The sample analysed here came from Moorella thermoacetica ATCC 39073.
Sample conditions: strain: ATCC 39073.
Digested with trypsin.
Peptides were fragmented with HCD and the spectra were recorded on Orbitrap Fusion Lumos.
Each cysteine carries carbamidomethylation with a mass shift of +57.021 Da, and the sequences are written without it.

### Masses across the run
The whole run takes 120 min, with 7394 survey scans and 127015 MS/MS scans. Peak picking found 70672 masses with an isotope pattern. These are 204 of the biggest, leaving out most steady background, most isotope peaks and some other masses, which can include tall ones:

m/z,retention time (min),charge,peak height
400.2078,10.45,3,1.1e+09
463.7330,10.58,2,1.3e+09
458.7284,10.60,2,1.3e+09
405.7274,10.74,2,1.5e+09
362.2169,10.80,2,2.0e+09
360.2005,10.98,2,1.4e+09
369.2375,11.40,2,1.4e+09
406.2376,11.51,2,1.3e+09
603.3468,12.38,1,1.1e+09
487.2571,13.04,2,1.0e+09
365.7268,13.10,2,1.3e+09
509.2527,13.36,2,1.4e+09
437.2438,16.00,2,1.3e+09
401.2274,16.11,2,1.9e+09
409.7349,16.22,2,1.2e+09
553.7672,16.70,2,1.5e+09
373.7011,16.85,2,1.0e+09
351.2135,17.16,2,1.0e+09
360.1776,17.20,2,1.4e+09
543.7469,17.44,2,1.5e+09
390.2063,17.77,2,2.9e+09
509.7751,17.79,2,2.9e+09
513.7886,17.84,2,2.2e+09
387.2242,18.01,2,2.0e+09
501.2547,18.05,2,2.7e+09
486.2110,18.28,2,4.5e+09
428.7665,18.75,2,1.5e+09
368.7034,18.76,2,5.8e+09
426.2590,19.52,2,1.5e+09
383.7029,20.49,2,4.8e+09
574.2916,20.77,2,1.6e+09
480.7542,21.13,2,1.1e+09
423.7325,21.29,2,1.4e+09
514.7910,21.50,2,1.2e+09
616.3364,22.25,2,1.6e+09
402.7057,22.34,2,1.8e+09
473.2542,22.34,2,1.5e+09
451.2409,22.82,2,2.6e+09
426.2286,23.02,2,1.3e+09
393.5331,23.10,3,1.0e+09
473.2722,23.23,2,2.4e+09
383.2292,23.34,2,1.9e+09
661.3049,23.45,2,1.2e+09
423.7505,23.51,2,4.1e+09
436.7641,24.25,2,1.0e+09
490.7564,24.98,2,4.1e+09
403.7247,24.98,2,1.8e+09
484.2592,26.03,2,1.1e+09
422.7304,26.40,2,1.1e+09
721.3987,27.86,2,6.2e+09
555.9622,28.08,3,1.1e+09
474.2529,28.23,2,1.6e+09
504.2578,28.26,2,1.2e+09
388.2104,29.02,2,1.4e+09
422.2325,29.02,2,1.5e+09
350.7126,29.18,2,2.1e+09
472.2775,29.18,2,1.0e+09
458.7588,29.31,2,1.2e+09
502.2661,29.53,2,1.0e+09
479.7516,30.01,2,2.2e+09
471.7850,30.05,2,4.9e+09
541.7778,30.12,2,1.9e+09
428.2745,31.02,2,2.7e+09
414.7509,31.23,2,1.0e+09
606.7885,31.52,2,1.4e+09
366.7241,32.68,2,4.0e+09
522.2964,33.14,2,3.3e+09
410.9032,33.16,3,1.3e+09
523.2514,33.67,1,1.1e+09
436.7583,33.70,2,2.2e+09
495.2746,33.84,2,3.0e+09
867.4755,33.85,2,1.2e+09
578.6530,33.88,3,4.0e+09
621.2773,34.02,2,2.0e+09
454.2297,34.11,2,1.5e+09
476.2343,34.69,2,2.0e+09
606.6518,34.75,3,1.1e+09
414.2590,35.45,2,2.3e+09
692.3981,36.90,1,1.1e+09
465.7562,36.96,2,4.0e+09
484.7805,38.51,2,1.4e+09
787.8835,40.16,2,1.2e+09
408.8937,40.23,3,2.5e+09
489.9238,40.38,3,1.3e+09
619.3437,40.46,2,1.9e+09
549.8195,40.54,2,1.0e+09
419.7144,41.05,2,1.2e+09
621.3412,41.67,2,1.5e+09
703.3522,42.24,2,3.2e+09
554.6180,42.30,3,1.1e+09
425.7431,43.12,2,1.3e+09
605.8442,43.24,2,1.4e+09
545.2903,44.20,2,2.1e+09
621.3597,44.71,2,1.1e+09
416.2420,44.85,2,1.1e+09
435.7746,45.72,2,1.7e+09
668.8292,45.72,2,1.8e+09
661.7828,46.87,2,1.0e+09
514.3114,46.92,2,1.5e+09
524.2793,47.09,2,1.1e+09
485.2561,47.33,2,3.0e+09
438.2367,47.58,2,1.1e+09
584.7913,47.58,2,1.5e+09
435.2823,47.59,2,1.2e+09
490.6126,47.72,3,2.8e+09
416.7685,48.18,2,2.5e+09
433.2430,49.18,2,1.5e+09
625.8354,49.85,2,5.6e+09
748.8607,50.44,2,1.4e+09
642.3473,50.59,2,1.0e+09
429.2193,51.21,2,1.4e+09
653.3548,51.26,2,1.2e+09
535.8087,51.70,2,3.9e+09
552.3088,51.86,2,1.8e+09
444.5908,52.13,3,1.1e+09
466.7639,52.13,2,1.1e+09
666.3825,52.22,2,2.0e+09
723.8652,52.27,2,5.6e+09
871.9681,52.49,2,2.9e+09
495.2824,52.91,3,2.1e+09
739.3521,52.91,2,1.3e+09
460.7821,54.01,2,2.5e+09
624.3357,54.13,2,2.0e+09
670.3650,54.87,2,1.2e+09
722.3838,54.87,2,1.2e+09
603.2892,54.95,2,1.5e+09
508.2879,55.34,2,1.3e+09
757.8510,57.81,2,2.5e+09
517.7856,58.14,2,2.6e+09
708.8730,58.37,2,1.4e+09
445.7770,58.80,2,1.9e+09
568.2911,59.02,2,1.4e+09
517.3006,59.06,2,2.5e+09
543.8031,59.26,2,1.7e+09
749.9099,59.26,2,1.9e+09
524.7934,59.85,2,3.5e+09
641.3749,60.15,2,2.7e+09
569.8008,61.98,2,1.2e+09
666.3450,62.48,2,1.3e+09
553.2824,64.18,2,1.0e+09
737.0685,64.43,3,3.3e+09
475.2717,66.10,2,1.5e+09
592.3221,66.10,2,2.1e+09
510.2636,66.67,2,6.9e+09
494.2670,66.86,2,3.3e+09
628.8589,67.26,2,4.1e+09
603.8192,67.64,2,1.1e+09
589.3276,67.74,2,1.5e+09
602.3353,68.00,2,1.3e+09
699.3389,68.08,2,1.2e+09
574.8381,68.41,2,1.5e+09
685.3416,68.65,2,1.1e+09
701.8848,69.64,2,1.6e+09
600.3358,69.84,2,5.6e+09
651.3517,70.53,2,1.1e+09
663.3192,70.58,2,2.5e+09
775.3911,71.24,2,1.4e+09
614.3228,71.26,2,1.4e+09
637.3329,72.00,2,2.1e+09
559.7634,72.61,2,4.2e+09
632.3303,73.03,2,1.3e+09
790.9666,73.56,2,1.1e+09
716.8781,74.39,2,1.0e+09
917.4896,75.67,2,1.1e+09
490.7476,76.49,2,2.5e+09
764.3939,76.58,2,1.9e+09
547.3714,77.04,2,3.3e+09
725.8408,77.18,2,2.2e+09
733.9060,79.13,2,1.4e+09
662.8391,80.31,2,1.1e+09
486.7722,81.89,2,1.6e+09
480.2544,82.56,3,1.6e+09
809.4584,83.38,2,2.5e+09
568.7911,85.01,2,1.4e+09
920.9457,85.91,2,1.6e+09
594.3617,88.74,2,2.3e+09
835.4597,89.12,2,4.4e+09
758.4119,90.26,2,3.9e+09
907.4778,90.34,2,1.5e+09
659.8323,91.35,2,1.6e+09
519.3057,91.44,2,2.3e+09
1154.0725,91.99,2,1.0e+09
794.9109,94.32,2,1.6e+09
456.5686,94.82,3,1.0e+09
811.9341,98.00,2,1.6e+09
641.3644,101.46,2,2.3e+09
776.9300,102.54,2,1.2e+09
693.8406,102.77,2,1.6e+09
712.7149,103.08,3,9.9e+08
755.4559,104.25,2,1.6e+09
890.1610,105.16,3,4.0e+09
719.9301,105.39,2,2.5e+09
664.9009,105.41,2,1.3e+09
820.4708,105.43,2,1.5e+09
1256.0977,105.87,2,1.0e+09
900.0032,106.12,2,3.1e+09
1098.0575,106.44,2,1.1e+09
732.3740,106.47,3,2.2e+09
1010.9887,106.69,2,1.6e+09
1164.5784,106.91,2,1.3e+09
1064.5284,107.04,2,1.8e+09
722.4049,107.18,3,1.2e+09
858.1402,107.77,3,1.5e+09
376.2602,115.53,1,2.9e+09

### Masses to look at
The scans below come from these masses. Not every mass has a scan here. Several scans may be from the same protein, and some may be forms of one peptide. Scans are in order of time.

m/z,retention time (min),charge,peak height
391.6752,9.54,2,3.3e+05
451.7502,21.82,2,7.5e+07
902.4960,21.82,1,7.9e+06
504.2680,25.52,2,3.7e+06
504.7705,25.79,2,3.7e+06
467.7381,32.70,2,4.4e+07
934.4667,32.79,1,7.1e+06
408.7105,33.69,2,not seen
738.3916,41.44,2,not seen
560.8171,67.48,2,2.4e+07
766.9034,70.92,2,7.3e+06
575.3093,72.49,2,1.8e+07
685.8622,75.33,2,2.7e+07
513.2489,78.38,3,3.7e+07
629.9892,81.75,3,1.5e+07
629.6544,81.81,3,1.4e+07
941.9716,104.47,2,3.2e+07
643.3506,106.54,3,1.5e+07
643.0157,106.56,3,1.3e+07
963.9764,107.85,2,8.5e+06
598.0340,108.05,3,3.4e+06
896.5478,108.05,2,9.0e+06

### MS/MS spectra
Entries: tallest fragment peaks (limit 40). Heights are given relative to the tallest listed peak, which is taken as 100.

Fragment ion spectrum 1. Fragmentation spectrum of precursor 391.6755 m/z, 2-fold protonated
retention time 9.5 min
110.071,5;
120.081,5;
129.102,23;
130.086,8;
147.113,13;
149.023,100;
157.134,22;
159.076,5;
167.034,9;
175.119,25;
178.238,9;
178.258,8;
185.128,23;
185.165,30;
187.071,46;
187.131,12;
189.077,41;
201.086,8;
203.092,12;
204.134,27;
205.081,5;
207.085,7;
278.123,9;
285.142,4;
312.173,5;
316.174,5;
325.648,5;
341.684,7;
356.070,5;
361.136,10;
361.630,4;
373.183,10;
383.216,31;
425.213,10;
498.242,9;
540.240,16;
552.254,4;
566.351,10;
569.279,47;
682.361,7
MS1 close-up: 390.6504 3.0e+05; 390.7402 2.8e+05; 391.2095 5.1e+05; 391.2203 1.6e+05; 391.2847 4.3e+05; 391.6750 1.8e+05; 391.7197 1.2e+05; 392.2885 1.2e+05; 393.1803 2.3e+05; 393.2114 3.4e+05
Best hit: GGQDSYR
Certainty: good, 90%
From: Phosphatidylglycerol--prolipoprotein diacylglyceryl transferase (lgt, Q2RL97)
Peak annotations: 175.119 -> y1, 325.648 -> y5-H2O(2+), 425.213 -> y3, 540.240 -> y4
Probably co-isolated: VIADHAR (2+), giving 383.216 -> y3, 498.242 -> y4, 569.279 -> y5, 682.361 -> y6

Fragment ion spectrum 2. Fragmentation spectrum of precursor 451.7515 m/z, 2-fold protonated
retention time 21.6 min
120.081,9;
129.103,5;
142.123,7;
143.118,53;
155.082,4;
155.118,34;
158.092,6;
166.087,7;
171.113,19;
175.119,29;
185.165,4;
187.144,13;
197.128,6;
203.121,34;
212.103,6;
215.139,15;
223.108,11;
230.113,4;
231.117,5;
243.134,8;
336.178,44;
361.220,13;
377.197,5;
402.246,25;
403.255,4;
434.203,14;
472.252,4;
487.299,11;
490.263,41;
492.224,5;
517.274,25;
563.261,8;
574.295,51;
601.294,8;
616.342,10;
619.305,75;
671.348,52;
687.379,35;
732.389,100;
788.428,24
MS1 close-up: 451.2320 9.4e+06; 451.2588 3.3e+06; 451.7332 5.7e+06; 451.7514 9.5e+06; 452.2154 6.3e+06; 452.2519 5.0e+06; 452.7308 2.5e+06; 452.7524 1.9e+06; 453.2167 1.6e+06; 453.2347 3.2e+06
Best hit: AVIEESVR
Certainty: firm, 99%
From: Phosphatidylglycerol--prolipoprotein diacylglyceryl transferase (lgt, Q2RL97)
Peak annotations: 143.118 -> a2, 158.092 -> y1-NH3, 171.113 -> b2, 175.119 -> y1, 215.139 -> internal-IE-CO, 243.134 -> internal-IE, 361.220 -> y3, 472.252 -> y4-H2O, 490.263 -> y4, 601.294 -> y5-H2O, 619.305 -> y5, 732.389 -> y6

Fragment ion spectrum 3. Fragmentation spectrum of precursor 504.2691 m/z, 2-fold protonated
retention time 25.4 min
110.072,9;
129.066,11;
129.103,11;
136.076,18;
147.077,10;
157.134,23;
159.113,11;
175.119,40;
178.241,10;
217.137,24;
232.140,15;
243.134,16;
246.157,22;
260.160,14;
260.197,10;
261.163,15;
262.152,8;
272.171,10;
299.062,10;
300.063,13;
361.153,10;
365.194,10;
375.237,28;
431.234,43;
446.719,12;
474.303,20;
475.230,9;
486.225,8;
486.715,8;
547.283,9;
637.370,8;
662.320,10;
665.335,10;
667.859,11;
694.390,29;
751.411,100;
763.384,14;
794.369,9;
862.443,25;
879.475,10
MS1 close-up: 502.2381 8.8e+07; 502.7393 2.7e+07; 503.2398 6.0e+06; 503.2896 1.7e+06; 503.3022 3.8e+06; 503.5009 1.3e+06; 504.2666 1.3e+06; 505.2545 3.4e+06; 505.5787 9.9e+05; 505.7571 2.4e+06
Best hit: GAQGGYVLSR
Certainty: firm, 99%
From: Transcriptional regulator, BadM/Rrf2 family (Moth_1653, Q2RHY4)
Peak annotations: 129.066 -> b2, 136.076 -> immonium Y, 175.119 -> y1, 262.152 -> y2, 375.237 -> y3, 431.234 -> y8-H2O(2+), 474.303 -> y4, 637.370 -> y5, 694.390 -> y6, 751.411 -> y7, 862.443 -> y8-NH3, 879.475 -> y8

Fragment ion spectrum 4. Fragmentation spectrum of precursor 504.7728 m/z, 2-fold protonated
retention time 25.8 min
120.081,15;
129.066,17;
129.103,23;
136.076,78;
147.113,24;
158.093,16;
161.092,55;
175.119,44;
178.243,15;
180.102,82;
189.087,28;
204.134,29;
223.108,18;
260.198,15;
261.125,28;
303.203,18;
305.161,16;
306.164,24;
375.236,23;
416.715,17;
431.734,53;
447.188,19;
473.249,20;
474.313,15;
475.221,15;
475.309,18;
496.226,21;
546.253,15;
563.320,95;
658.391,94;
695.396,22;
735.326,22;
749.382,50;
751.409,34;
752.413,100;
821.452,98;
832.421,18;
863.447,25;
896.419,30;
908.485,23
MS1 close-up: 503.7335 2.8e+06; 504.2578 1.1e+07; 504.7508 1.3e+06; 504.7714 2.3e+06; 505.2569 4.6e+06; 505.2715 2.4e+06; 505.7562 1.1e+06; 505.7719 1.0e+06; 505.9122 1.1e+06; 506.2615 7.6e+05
Best hit: GAQGGYVLSR selected as M+1
Certainty: fair, 70%
Could also be: something unlisted [speculative, 30%]
From: Transcriptional regulator, BadM/Rrf2 family (Moth_1653, Q2RHY4), if the peptide is right
Peak annotations: 129.066 -> b2, 136.076 -> immonium Y, 158.093 -> y1-NH3, 175.119 -> y1, 375.236 -> y3, 751.409 -> y7, 752.413 -> y7 M+1

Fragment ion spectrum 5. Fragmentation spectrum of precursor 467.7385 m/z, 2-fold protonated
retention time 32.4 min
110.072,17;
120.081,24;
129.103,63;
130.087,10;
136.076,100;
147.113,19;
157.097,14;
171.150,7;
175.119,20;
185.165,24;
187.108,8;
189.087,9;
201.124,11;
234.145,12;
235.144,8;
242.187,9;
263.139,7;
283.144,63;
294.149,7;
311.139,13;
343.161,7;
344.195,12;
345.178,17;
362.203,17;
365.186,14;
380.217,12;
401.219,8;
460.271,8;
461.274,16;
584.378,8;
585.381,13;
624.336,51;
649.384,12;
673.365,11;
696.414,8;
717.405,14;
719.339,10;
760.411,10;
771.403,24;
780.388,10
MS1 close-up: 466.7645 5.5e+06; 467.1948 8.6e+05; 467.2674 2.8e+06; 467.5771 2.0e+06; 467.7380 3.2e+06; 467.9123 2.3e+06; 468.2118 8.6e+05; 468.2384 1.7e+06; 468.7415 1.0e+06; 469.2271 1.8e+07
Best hit: YFYVQSK
Certainty: firm, 99%
From: Phosphatidylglycerol--prolipoprotein diacylglyceryl transferase (lgt, Q2RL97)
Peak annotations: 120.081 -> immonium F, 129.103 -> y1-H2O, 130.087 -> y1-NH3, 136.076 -> immonium Y, 147.113 -> y1, 234.145 -> y2, 235.144 -> internal-YV-CO, 263.139 -> internal-YV, 283.144 -> a2, 311.139 -> b2, 344.195 -> y3-H2O, 345.178 -> y3-NH3, 362.203 -> y3, 461.274 -> y4, 624.336 -> y5, 771.403 -> y6

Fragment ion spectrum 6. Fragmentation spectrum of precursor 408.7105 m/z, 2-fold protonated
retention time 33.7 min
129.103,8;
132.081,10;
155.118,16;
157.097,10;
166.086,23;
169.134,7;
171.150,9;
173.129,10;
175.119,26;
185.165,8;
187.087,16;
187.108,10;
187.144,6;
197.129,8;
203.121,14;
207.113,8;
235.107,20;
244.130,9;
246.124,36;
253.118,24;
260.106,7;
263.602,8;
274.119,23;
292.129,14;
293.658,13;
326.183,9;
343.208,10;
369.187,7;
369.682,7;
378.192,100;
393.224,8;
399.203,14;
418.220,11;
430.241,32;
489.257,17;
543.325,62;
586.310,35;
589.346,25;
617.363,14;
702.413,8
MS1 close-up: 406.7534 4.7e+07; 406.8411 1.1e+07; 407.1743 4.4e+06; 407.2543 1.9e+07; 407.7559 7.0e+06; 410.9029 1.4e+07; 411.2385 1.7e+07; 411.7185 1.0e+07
Best hit: VMPAGWR
Certainty: tentative, 60%
Could also be: something unlisted [tentative, 40%]
From: Sporulation integral membrane protein YtvI (Moth_1040, Q2RJN5), if the peptide is right
Peak annotations: 175.119 -> y1, 203.121 -> a2, 293.658 -> y5(2+), 399.203 -> b4, 418.220 -> y3, 489.257 -> y4, 586.310 -> y5

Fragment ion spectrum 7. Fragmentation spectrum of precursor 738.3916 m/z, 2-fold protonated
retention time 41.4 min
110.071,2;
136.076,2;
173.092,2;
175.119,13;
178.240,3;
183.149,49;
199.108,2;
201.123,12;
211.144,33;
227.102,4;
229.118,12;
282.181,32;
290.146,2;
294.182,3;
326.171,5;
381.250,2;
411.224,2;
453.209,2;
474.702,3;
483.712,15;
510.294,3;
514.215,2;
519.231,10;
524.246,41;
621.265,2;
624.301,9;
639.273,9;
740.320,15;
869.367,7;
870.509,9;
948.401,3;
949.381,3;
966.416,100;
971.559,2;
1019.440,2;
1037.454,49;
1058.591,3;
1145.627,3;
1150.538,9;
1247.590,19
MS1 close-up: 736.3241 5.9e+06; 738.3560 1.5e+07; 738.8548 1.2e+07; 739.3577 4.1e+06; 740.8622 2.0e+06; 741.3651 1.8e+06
Best hit: no reliable match
Some peaks fit a peptide that may have been co-isolated: VEPIAPETDAYDR (2+), giving 175.119 -> y1, 229.118 -> b2, 290.146 -> y2, 326.171 -> b3, 453.209 -> y3, 510.294 -> b5, 524.246 -> y4, 639.273 -> y5, 740.320 -> y6, 869.367 -> y7, 966.416 -> y8, 1037.454 -> y9, 1150.538 -> y10, 1247.590 -> y11

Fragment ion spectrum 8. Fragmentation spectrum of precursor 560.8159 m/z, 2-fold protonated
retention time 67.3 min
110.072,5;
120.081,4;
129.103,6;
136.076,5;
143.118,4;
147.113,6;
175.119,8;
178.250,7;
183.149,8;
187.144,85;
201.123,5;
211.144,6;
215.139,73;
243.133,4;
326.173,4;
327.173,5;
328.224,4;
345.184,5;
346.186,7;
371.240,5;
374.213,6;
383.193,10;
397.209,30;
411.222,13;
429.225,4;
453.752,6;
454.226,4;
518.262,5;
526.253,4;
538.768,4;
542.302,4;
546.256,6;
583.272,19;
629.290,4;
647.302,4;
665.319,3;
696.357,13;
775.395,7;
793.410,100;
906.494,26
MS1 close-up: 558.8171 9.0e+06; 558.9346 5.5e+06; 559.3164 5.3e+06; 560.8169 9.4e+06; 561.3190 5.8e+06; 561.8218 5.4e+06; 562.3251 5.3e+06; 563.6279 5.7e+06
Best hit: no peptide assigned

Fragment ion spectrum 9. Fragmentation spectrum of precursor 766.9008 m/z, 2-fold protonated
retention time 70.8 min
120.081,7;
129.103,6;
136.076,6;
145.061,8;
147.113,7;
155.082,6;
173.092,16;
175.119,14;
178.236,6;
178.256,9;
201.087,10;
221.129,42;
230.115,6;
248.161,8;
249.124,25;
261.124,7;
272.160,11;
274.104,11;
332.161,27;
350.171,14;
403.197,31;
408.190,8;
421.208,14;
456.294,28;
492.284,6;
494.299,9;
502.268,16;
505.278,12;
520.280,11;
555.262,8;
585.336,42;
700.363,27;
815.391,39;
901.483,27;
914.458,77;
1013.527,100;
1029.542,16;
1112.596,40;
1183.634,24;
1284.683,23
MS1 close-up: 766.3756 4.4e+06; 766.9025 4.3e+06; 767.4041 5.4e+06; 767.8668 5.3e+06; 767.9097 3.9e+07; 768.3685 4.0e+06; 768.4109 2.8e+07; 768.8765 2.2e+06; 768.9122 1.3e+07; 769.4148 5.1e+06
Best hit: TFTAVVVDDEPLAR
Certainty: firm, 99%
From: Stage 0 sporulation protein A homolog (lytR_3, A0A1J5N8C3, Neomoorella thermoacetica)
Peak annotations: 120.081 -> immonium F, 155.082 -> internal-TA-H2O, 173.092 -> internal-TA, 175.119 -> y1, 221.129 -> a2, 249.124 -> b2, 272.160 -> internal-TAV, 332.161 -> b3-H2O, 350.171 -> b3, 403.197 -> b4-H2O, 421.208 -> b4, 456.294 -> y4, 492.284 -> a5, 502.268 -> b5-H2O, 520.280 -> b5, 585.336 -> y5, 700.363 -> y6, 815.391 -> y7, 914.458 -> y8, 1013.527 -> y9, 1112.596 -> y10, 1183.634 -> y11, 1284.683 -> y12
Probably co-isolated: SGETQGAPYFFVTK (2+), giving 145.061 -> b2, 147.113 -> y1, 248.161 -> y2, 274.104 -> b3, 494.299 -> y4, 901.483 -> y7, 1029.542 -> y9

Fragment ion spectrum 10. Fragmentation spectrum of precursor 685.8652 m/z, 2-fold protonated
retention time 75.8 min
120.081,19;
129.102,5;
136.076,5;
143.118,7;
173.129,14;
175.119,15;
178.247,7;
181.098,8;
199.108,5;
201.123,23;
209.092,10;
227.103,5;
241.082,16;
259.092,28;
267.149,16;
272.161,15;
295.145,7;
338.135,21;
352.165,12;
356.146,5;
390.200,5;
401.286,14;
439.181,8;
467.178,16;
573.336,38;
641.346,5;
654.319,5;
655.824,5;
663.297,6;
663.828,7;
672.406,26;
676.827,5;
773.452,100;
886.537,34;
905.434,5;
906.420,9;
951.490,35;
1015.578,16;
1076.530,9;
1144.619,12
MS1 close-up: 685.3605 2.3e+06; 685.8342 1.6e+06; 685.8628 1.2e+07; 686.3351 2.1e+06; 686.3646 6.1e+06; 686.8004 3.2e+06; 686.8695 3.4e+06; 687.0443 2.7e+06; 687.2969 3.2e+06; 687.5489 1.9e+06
Best hit: EPEEITVGDIIR
Certainty: firm, 99%
From: Transcriptional regulator, BadM/Rrf2 family (Moth_1653, Q2RHY4)
Peak annotations: 173.129 -> internal-TV-CO, 175.119 -> y1, 199.108 -> a2, 201.123 -> internal-TV, 209.092 -> b2-H2O, 227.103 -> b2, 241.082 -> internal-EE-H2O, 259.092 -> internal-EE, 338.135 -> b3-H2O, 356.146 -> b3, 401.286 -> y3, 467.178 -> b4-H2O, 573.336 -> y5, 672.406 -> y6, 773.452 -> y7, 886.537 -> y8, 1015.578 -> y9, 1144.619 -> y10

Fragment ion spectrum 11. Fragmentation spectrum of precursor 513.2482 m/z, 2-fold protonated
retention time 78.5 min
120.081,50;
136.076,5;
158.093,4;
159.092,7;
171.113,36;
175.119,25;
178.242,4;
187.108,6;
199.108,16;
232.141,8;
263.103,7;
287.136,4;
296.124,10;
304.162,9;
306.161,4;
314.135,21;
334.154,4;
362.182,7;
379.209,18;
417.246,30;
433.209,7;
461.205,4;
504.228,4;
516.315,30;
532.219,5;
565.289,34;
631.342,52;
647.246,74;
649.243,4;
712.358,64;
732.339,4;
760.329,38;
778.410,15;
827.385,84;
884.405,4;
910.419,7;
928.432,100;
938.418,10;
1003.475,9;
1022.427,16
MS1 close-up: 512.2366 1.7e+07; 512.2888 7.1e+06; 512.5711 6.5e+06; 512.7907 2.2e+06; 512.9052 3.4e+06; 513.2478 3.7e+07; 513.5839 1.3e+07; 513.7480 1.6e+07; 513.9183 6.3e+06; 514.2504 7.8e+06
Best hit: PTDFWFGR
Certainty: firm, 99%
From: Phosphatidylglycerol--prolipoprotein diacylglyceryl transferase (lgt, Q2RL97)
Peak annotations: 120.081 -> immonium F, 158.093 -> y1-NH3, 159.092 -> immonium W, 171.113 -> a2, 175.119 -> y1, 199.108 -> b2, 232.141 -> y2, 263.103 -> internal-DF, 296.124 -> b3-H2O, 306.161 -> internal-FW-CO, 314.135 -> b3, 334.154 -> internal-FW, 362.182 -> y3-NH3, 379.209 -> y3, 433.209 -> a4, 461.205 -> b4, 565.289 -> y4, 712.358 -> y5, 827.385 -> y6, 910.419 -> y7-H2O, 928.432 -> y7

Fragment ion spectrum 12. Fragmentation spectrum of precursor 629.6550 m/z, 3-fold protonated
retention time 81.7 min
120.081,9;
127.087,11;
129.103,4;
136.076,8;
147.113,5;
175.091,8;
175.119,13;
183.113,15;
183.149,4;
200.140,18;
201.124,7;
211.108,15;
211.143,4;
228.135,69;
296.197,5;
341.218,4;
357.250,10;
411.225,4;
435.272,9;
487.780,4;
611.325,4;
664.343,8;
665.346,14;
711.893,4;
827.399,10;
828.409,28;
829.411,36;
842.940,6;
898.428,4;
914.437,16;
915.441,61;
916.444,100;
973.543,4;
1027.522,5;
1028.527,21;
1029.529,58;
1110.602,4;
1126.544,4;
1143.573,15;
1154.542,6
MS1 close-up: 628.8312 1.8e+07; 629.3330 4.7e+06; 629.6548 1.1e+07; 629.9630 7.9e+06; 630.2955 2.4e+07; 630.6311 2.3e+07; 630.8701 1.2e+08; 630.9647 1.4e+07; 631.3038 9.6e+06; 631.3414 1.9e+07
Best hit: AMFDLAQHYGEGPIPIK
Certainty: good, 90%
From: Transcriptional regulator, BadM/Rrf2 family (Moth_1653, Q2RHY4)
Peak annotations: 120.081 -> immonium F, 129.103 -> y1-H2O, 136.076 -> immonium Y, 147.113 -> y1, 175.091 -> a2, 357.250 -> y3, 611.325 -> y11-NH3(2+), 711.893 -> y13(2+), 842.940 -> y15(2+), 973.543 -> y9, 1110.602 -> y10

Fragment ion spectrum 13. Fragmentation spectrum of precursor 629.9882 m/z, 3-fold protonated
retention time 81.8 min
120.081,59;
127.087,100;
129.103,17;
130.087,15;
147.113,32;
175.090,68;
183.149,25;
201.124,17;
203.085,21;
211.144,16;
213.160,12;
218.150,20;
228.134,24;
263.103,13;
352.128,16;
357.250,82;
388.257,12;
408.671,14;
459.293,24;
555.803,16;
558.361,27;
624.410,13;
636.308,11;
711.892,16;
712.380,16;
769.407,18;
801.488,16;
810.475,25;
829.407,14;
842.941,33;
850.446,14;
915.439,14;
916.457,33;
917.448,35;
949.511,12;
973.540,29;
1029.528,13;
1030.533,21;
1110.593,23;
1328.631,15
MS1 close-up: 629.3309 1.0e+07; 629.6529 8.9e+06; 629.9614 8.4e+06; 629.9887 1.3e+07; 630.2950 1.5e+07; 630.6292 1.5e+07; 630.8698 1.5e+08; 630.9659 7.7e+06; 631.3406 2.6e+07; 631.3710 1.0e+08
Best hit: AMFDLAQHYGEGPIPIK selected as M+1
Certainty: firm, 99%
From: Transcriptional regulator, BadM/Rrf2 family (Moth_1653, Q2RHY4)
Peak annotations: 120.081 -> immonium F, 129.103 -> y1-H2O, 130.087 -> y1-NH3, 147.113 -> y1, 175.090 -> a2, 183.149 -> internal-PI-CO, 203.085 -> b2, 211.144 -> internal-PI, 263.103 -> internal-FD, 357.250 -> y3, 555.803 -> y10(2+), 624.410 -> y6, 711.892 -> y13(2+), 769.407 -> y14(2+), 810.475 -> y8, 842.941 -> y15(2+), 973.540 -> y9, 1110.593 -> y10

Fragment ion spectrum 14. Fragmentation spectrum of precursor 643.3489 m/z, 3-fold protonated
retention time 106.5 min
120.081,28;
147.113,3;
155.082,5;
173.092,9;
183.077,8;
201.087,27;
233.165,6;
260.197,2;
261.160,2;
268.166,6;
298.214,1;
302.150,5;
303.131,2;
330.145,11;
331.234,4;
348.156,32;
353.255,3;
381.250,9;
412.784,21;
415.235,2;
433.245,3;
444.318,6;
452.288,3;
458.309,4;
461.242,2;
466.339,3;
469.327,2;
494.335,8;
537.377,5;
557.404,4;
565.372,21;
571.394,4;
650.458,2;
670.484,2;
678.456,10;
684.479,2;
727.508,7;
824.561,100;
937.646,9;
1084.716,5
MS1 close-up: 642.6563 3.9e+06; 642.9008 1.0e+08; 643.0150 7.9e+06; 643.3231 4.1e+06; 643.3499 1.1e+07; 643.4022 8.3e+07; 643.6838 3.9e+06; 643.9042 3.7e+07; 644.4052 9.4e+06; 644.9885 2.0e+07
Best hit: QDISEHYLEQLIAVLR selected as M+1
Certainty: tentative, 60%
Could also be: something unlisted [tentative, 40%]
From: Transcriptional regulator, BadM/Rrf2 family (Moth_1653, Q2RHY4), if the peptide is right
Peak annotations: 458.309 -> y4, 571.394 -> y5, 684.479 -> y6

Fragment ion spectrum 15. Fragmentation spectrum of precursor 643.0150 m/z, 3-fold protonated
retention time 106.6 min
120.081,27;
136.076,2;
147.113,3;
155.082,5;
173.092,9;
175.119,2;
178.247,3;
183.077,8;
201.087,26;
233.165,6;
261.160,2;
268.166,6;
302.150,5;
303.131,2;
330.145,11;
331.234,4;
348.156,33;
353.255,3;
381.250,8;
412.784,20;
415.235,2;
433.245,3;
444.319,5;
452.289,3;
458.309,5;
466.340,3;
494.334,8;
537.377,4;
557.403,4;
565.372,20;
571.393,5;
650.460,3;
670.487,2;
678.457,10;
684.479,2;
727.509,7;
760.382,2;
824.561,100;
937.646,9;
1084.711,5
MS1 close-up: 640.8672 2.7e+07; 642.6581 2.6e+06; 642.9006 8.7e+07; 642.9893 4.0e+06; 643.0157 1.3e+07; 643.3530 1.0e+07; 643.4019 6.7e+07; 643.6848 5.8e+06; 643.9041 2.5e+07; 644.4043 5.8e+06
Best hit: QDISEHYLEQLIAVLR
Certainty: good, 90%
From: Transcriptional regulator, BadM/Rrf2 family (Moth_1653, Q2RHY4)
Peak annotations: 136.076 -> immonium Y, 175.119 -> y1, 458.309 -> y4, 571.393 -> y5, 684.479 -> y6
Probably co-isolated: EAFLPGLLLAIK (2+), giving 147.113 -> y1, 201.087 -> b2, 331.234 -> y3, 348.156 -> b3, 444.319 -> y4, 557.403 -> y5, 670.487 -> y6, 727.509 -> y7, 824.561 -> y8, 937.646 -> y9, 1084.711 -> y10

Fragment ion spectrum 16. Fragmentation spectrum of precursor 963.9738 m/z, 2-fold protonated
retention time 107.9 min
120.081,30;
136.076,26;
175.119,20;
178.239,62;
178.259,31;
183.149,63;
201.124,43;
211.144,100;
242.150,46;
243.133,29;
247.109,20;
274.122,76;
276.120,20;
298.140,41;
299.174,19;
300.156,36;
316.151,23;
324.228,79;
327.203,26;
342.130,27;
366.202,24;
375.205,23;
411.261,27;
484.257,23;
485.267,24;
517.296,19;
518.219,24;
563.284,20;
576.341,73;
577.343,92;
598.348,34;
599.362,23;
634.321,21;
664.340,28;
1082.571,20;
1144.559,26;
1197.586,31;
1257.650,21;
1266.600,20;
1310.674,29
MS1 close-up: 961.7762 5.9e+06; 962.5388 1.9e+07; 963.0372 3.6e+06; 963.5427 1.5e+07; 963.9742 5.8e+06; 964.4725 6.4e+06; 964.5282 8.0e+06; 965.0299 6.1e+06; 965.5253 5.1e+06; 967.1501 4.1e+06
Best hit: DSISDVLDSFTLADMVAK
Certainty: good, 90%
From: Transcriptional regulator, BadM/Rrf2 family (Moth_1653, Q2RHY4)
Peak annotations: 120.081 -> immonium F, 201.124 -> y2-NH3, 298.140 -> b3-H2O, 316.151 -> b3, 518.219 -> b5, 563.284 -> y5, 634.321 -> y6, 1082.571 -> y10, 1197.586 -> y11, 1310.674 -> y12

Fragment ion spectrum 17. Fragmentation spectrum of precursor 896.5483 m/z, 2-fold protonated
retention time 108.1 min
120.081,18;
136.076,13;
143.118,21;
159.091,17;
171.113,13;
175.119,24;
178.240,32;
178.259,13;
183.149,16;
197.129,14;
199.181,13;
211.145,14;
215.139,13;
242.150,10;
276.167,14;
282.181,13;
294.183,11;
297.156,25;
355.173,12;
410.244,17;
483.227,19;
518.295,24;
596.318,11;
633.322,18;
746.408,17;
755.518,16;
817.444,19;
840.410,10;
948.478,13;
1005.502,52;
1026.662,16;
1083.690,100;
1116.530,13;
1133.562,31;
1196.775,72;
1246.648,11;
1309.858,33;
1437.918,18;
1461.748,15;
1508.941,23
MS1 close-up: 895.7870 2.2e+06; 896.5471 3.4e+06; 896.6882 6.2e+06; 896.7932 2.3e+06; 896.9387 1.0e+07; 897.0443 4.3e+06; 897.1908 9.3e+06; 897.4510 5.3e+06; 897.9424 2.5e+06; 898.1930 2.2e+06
Best hit: WPAQLIGSAIGLILLAR
Certainty: firm, 99%
From: Phosphatidylglycerol--prolipoprotein diacylglyceryl transferase (lgt, Q2RL97)
Peak annotations: 159.091 -> immonium W, 175.119 -> y1, 242.150 -> internal-QL, 297.156 -> internal-PAQ, 355.173 -> b3, 483.227 -> b4, 596.318 -> b5, 755.518 -> y7, 1026.662 -> y10, 1083.690 -> y11, 1196.775 -> y12, 1309.858 -> y13, 1437.918 -> y14, 1508.941 -> y15
Probably co-isolated: AVEDAGADALSLINTLQGMAIDLETR (3+), giving 171.113 -> b2, 276.167 -> y2, 518.295 -> y4, 633.322 -> y5, 746.408 -> y6, 817.444 -> y7, 948.478 -> y8, 1005.502 -> y9, 1133.562 -> y10, 1246.648 -> y11

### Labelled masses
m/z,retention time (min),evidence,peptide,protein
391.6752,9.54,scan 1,GGQDSYR,lgt
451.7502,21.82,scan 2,AVIEESVR,lgt
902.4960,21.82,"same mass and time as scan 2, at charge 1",AVIEESVR,lgt
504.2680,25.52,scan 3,GAQGGYVLSR,"Transcriptional regulator, BadM/Rrf2 family (Q2RHY4)"
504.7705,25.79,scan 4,GAQGGYVLSR selected as M+1 (uncertain),"Transcriptional regulator, BadM/Rrf2 family (Q2RHY4), if the peptide is right"
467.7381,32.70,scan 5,YFYVQSK,lgt
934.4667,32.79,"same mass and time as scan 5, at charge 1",YFYVQSK,lgt
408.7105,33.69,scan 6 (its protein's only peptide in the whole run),VMPAGWR (uncertain),"Sporulation integral membrane protein YtvI (Q2RJN5), if the peptide is right (rests on one peptide)"
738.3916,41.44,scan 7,not assigned,-
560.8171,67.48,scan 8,not assigned,-
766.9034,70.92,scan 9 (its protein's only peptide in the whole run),TFTAVVVDDEPLAR,Stage 0 sporulation protein A homolog (A0A1J5N8C3) (rests on one peptide)
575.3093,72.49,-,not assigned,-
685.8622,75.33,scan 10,EPEEITVGDIIR,"Transcriptional regulator, BadM/Rrf2 family (Q2RHY4)"
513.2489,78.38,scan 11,PTDFWFGR,lgt
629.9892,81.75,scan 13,AMFDLAQHYGEGPIPIK selected as M+1,"Transcriptional regulator, BadM/Rrf2 family (Q2RHY4)"
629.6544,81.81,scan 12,AMFDLAQHYGEGPIPIK,"Transcriptional regulator, BadM/Rrf2 family (Q2RHY4)"
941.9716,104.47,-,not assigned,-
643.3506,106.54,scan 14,QDISEHYLEQLIAVLR selected as M+1 (uncertain),"Transcriptional regulator, BadM/Rrf2 family (Q2RHY4), if the peptide is right"
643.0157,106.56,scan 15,QDISEHYLEQLIAVLR,"Transcriptional regulator, BadM/Rrf2 family (Q2RHY4)"
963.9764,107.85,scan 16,DSISDVLDSFTLADMVAK,"Transcriptional regulator, BadM/Rrf2 family (Q2RHY4)"
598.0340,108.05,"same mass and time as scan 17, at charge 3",WPAQLIGSAIGLILLAR,lgt
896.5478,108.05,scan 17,WPAQLIGSAIGLILLAR,lgt

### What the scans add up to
- Scans 1, 2, 5, 11 and 17: 5 peptides of Phosphatidylglycerol--prolipoprotein diacylglyceryl transferase (lgt, Q2RL97). These scans cover residues 148-179, 199-206 and 252-258 of its 264 residues.
- Scans 3, 10, 12, 13, 15 and 16: 5 peptides of Transcriptional regulator, BadM/Rrf2 family (Moth_1653, Q2RHY4). These scans cover residues 13-29, 35-50, 60-81 and 118-135 of its 150 residues. Scans 4 and 14 may belong here too.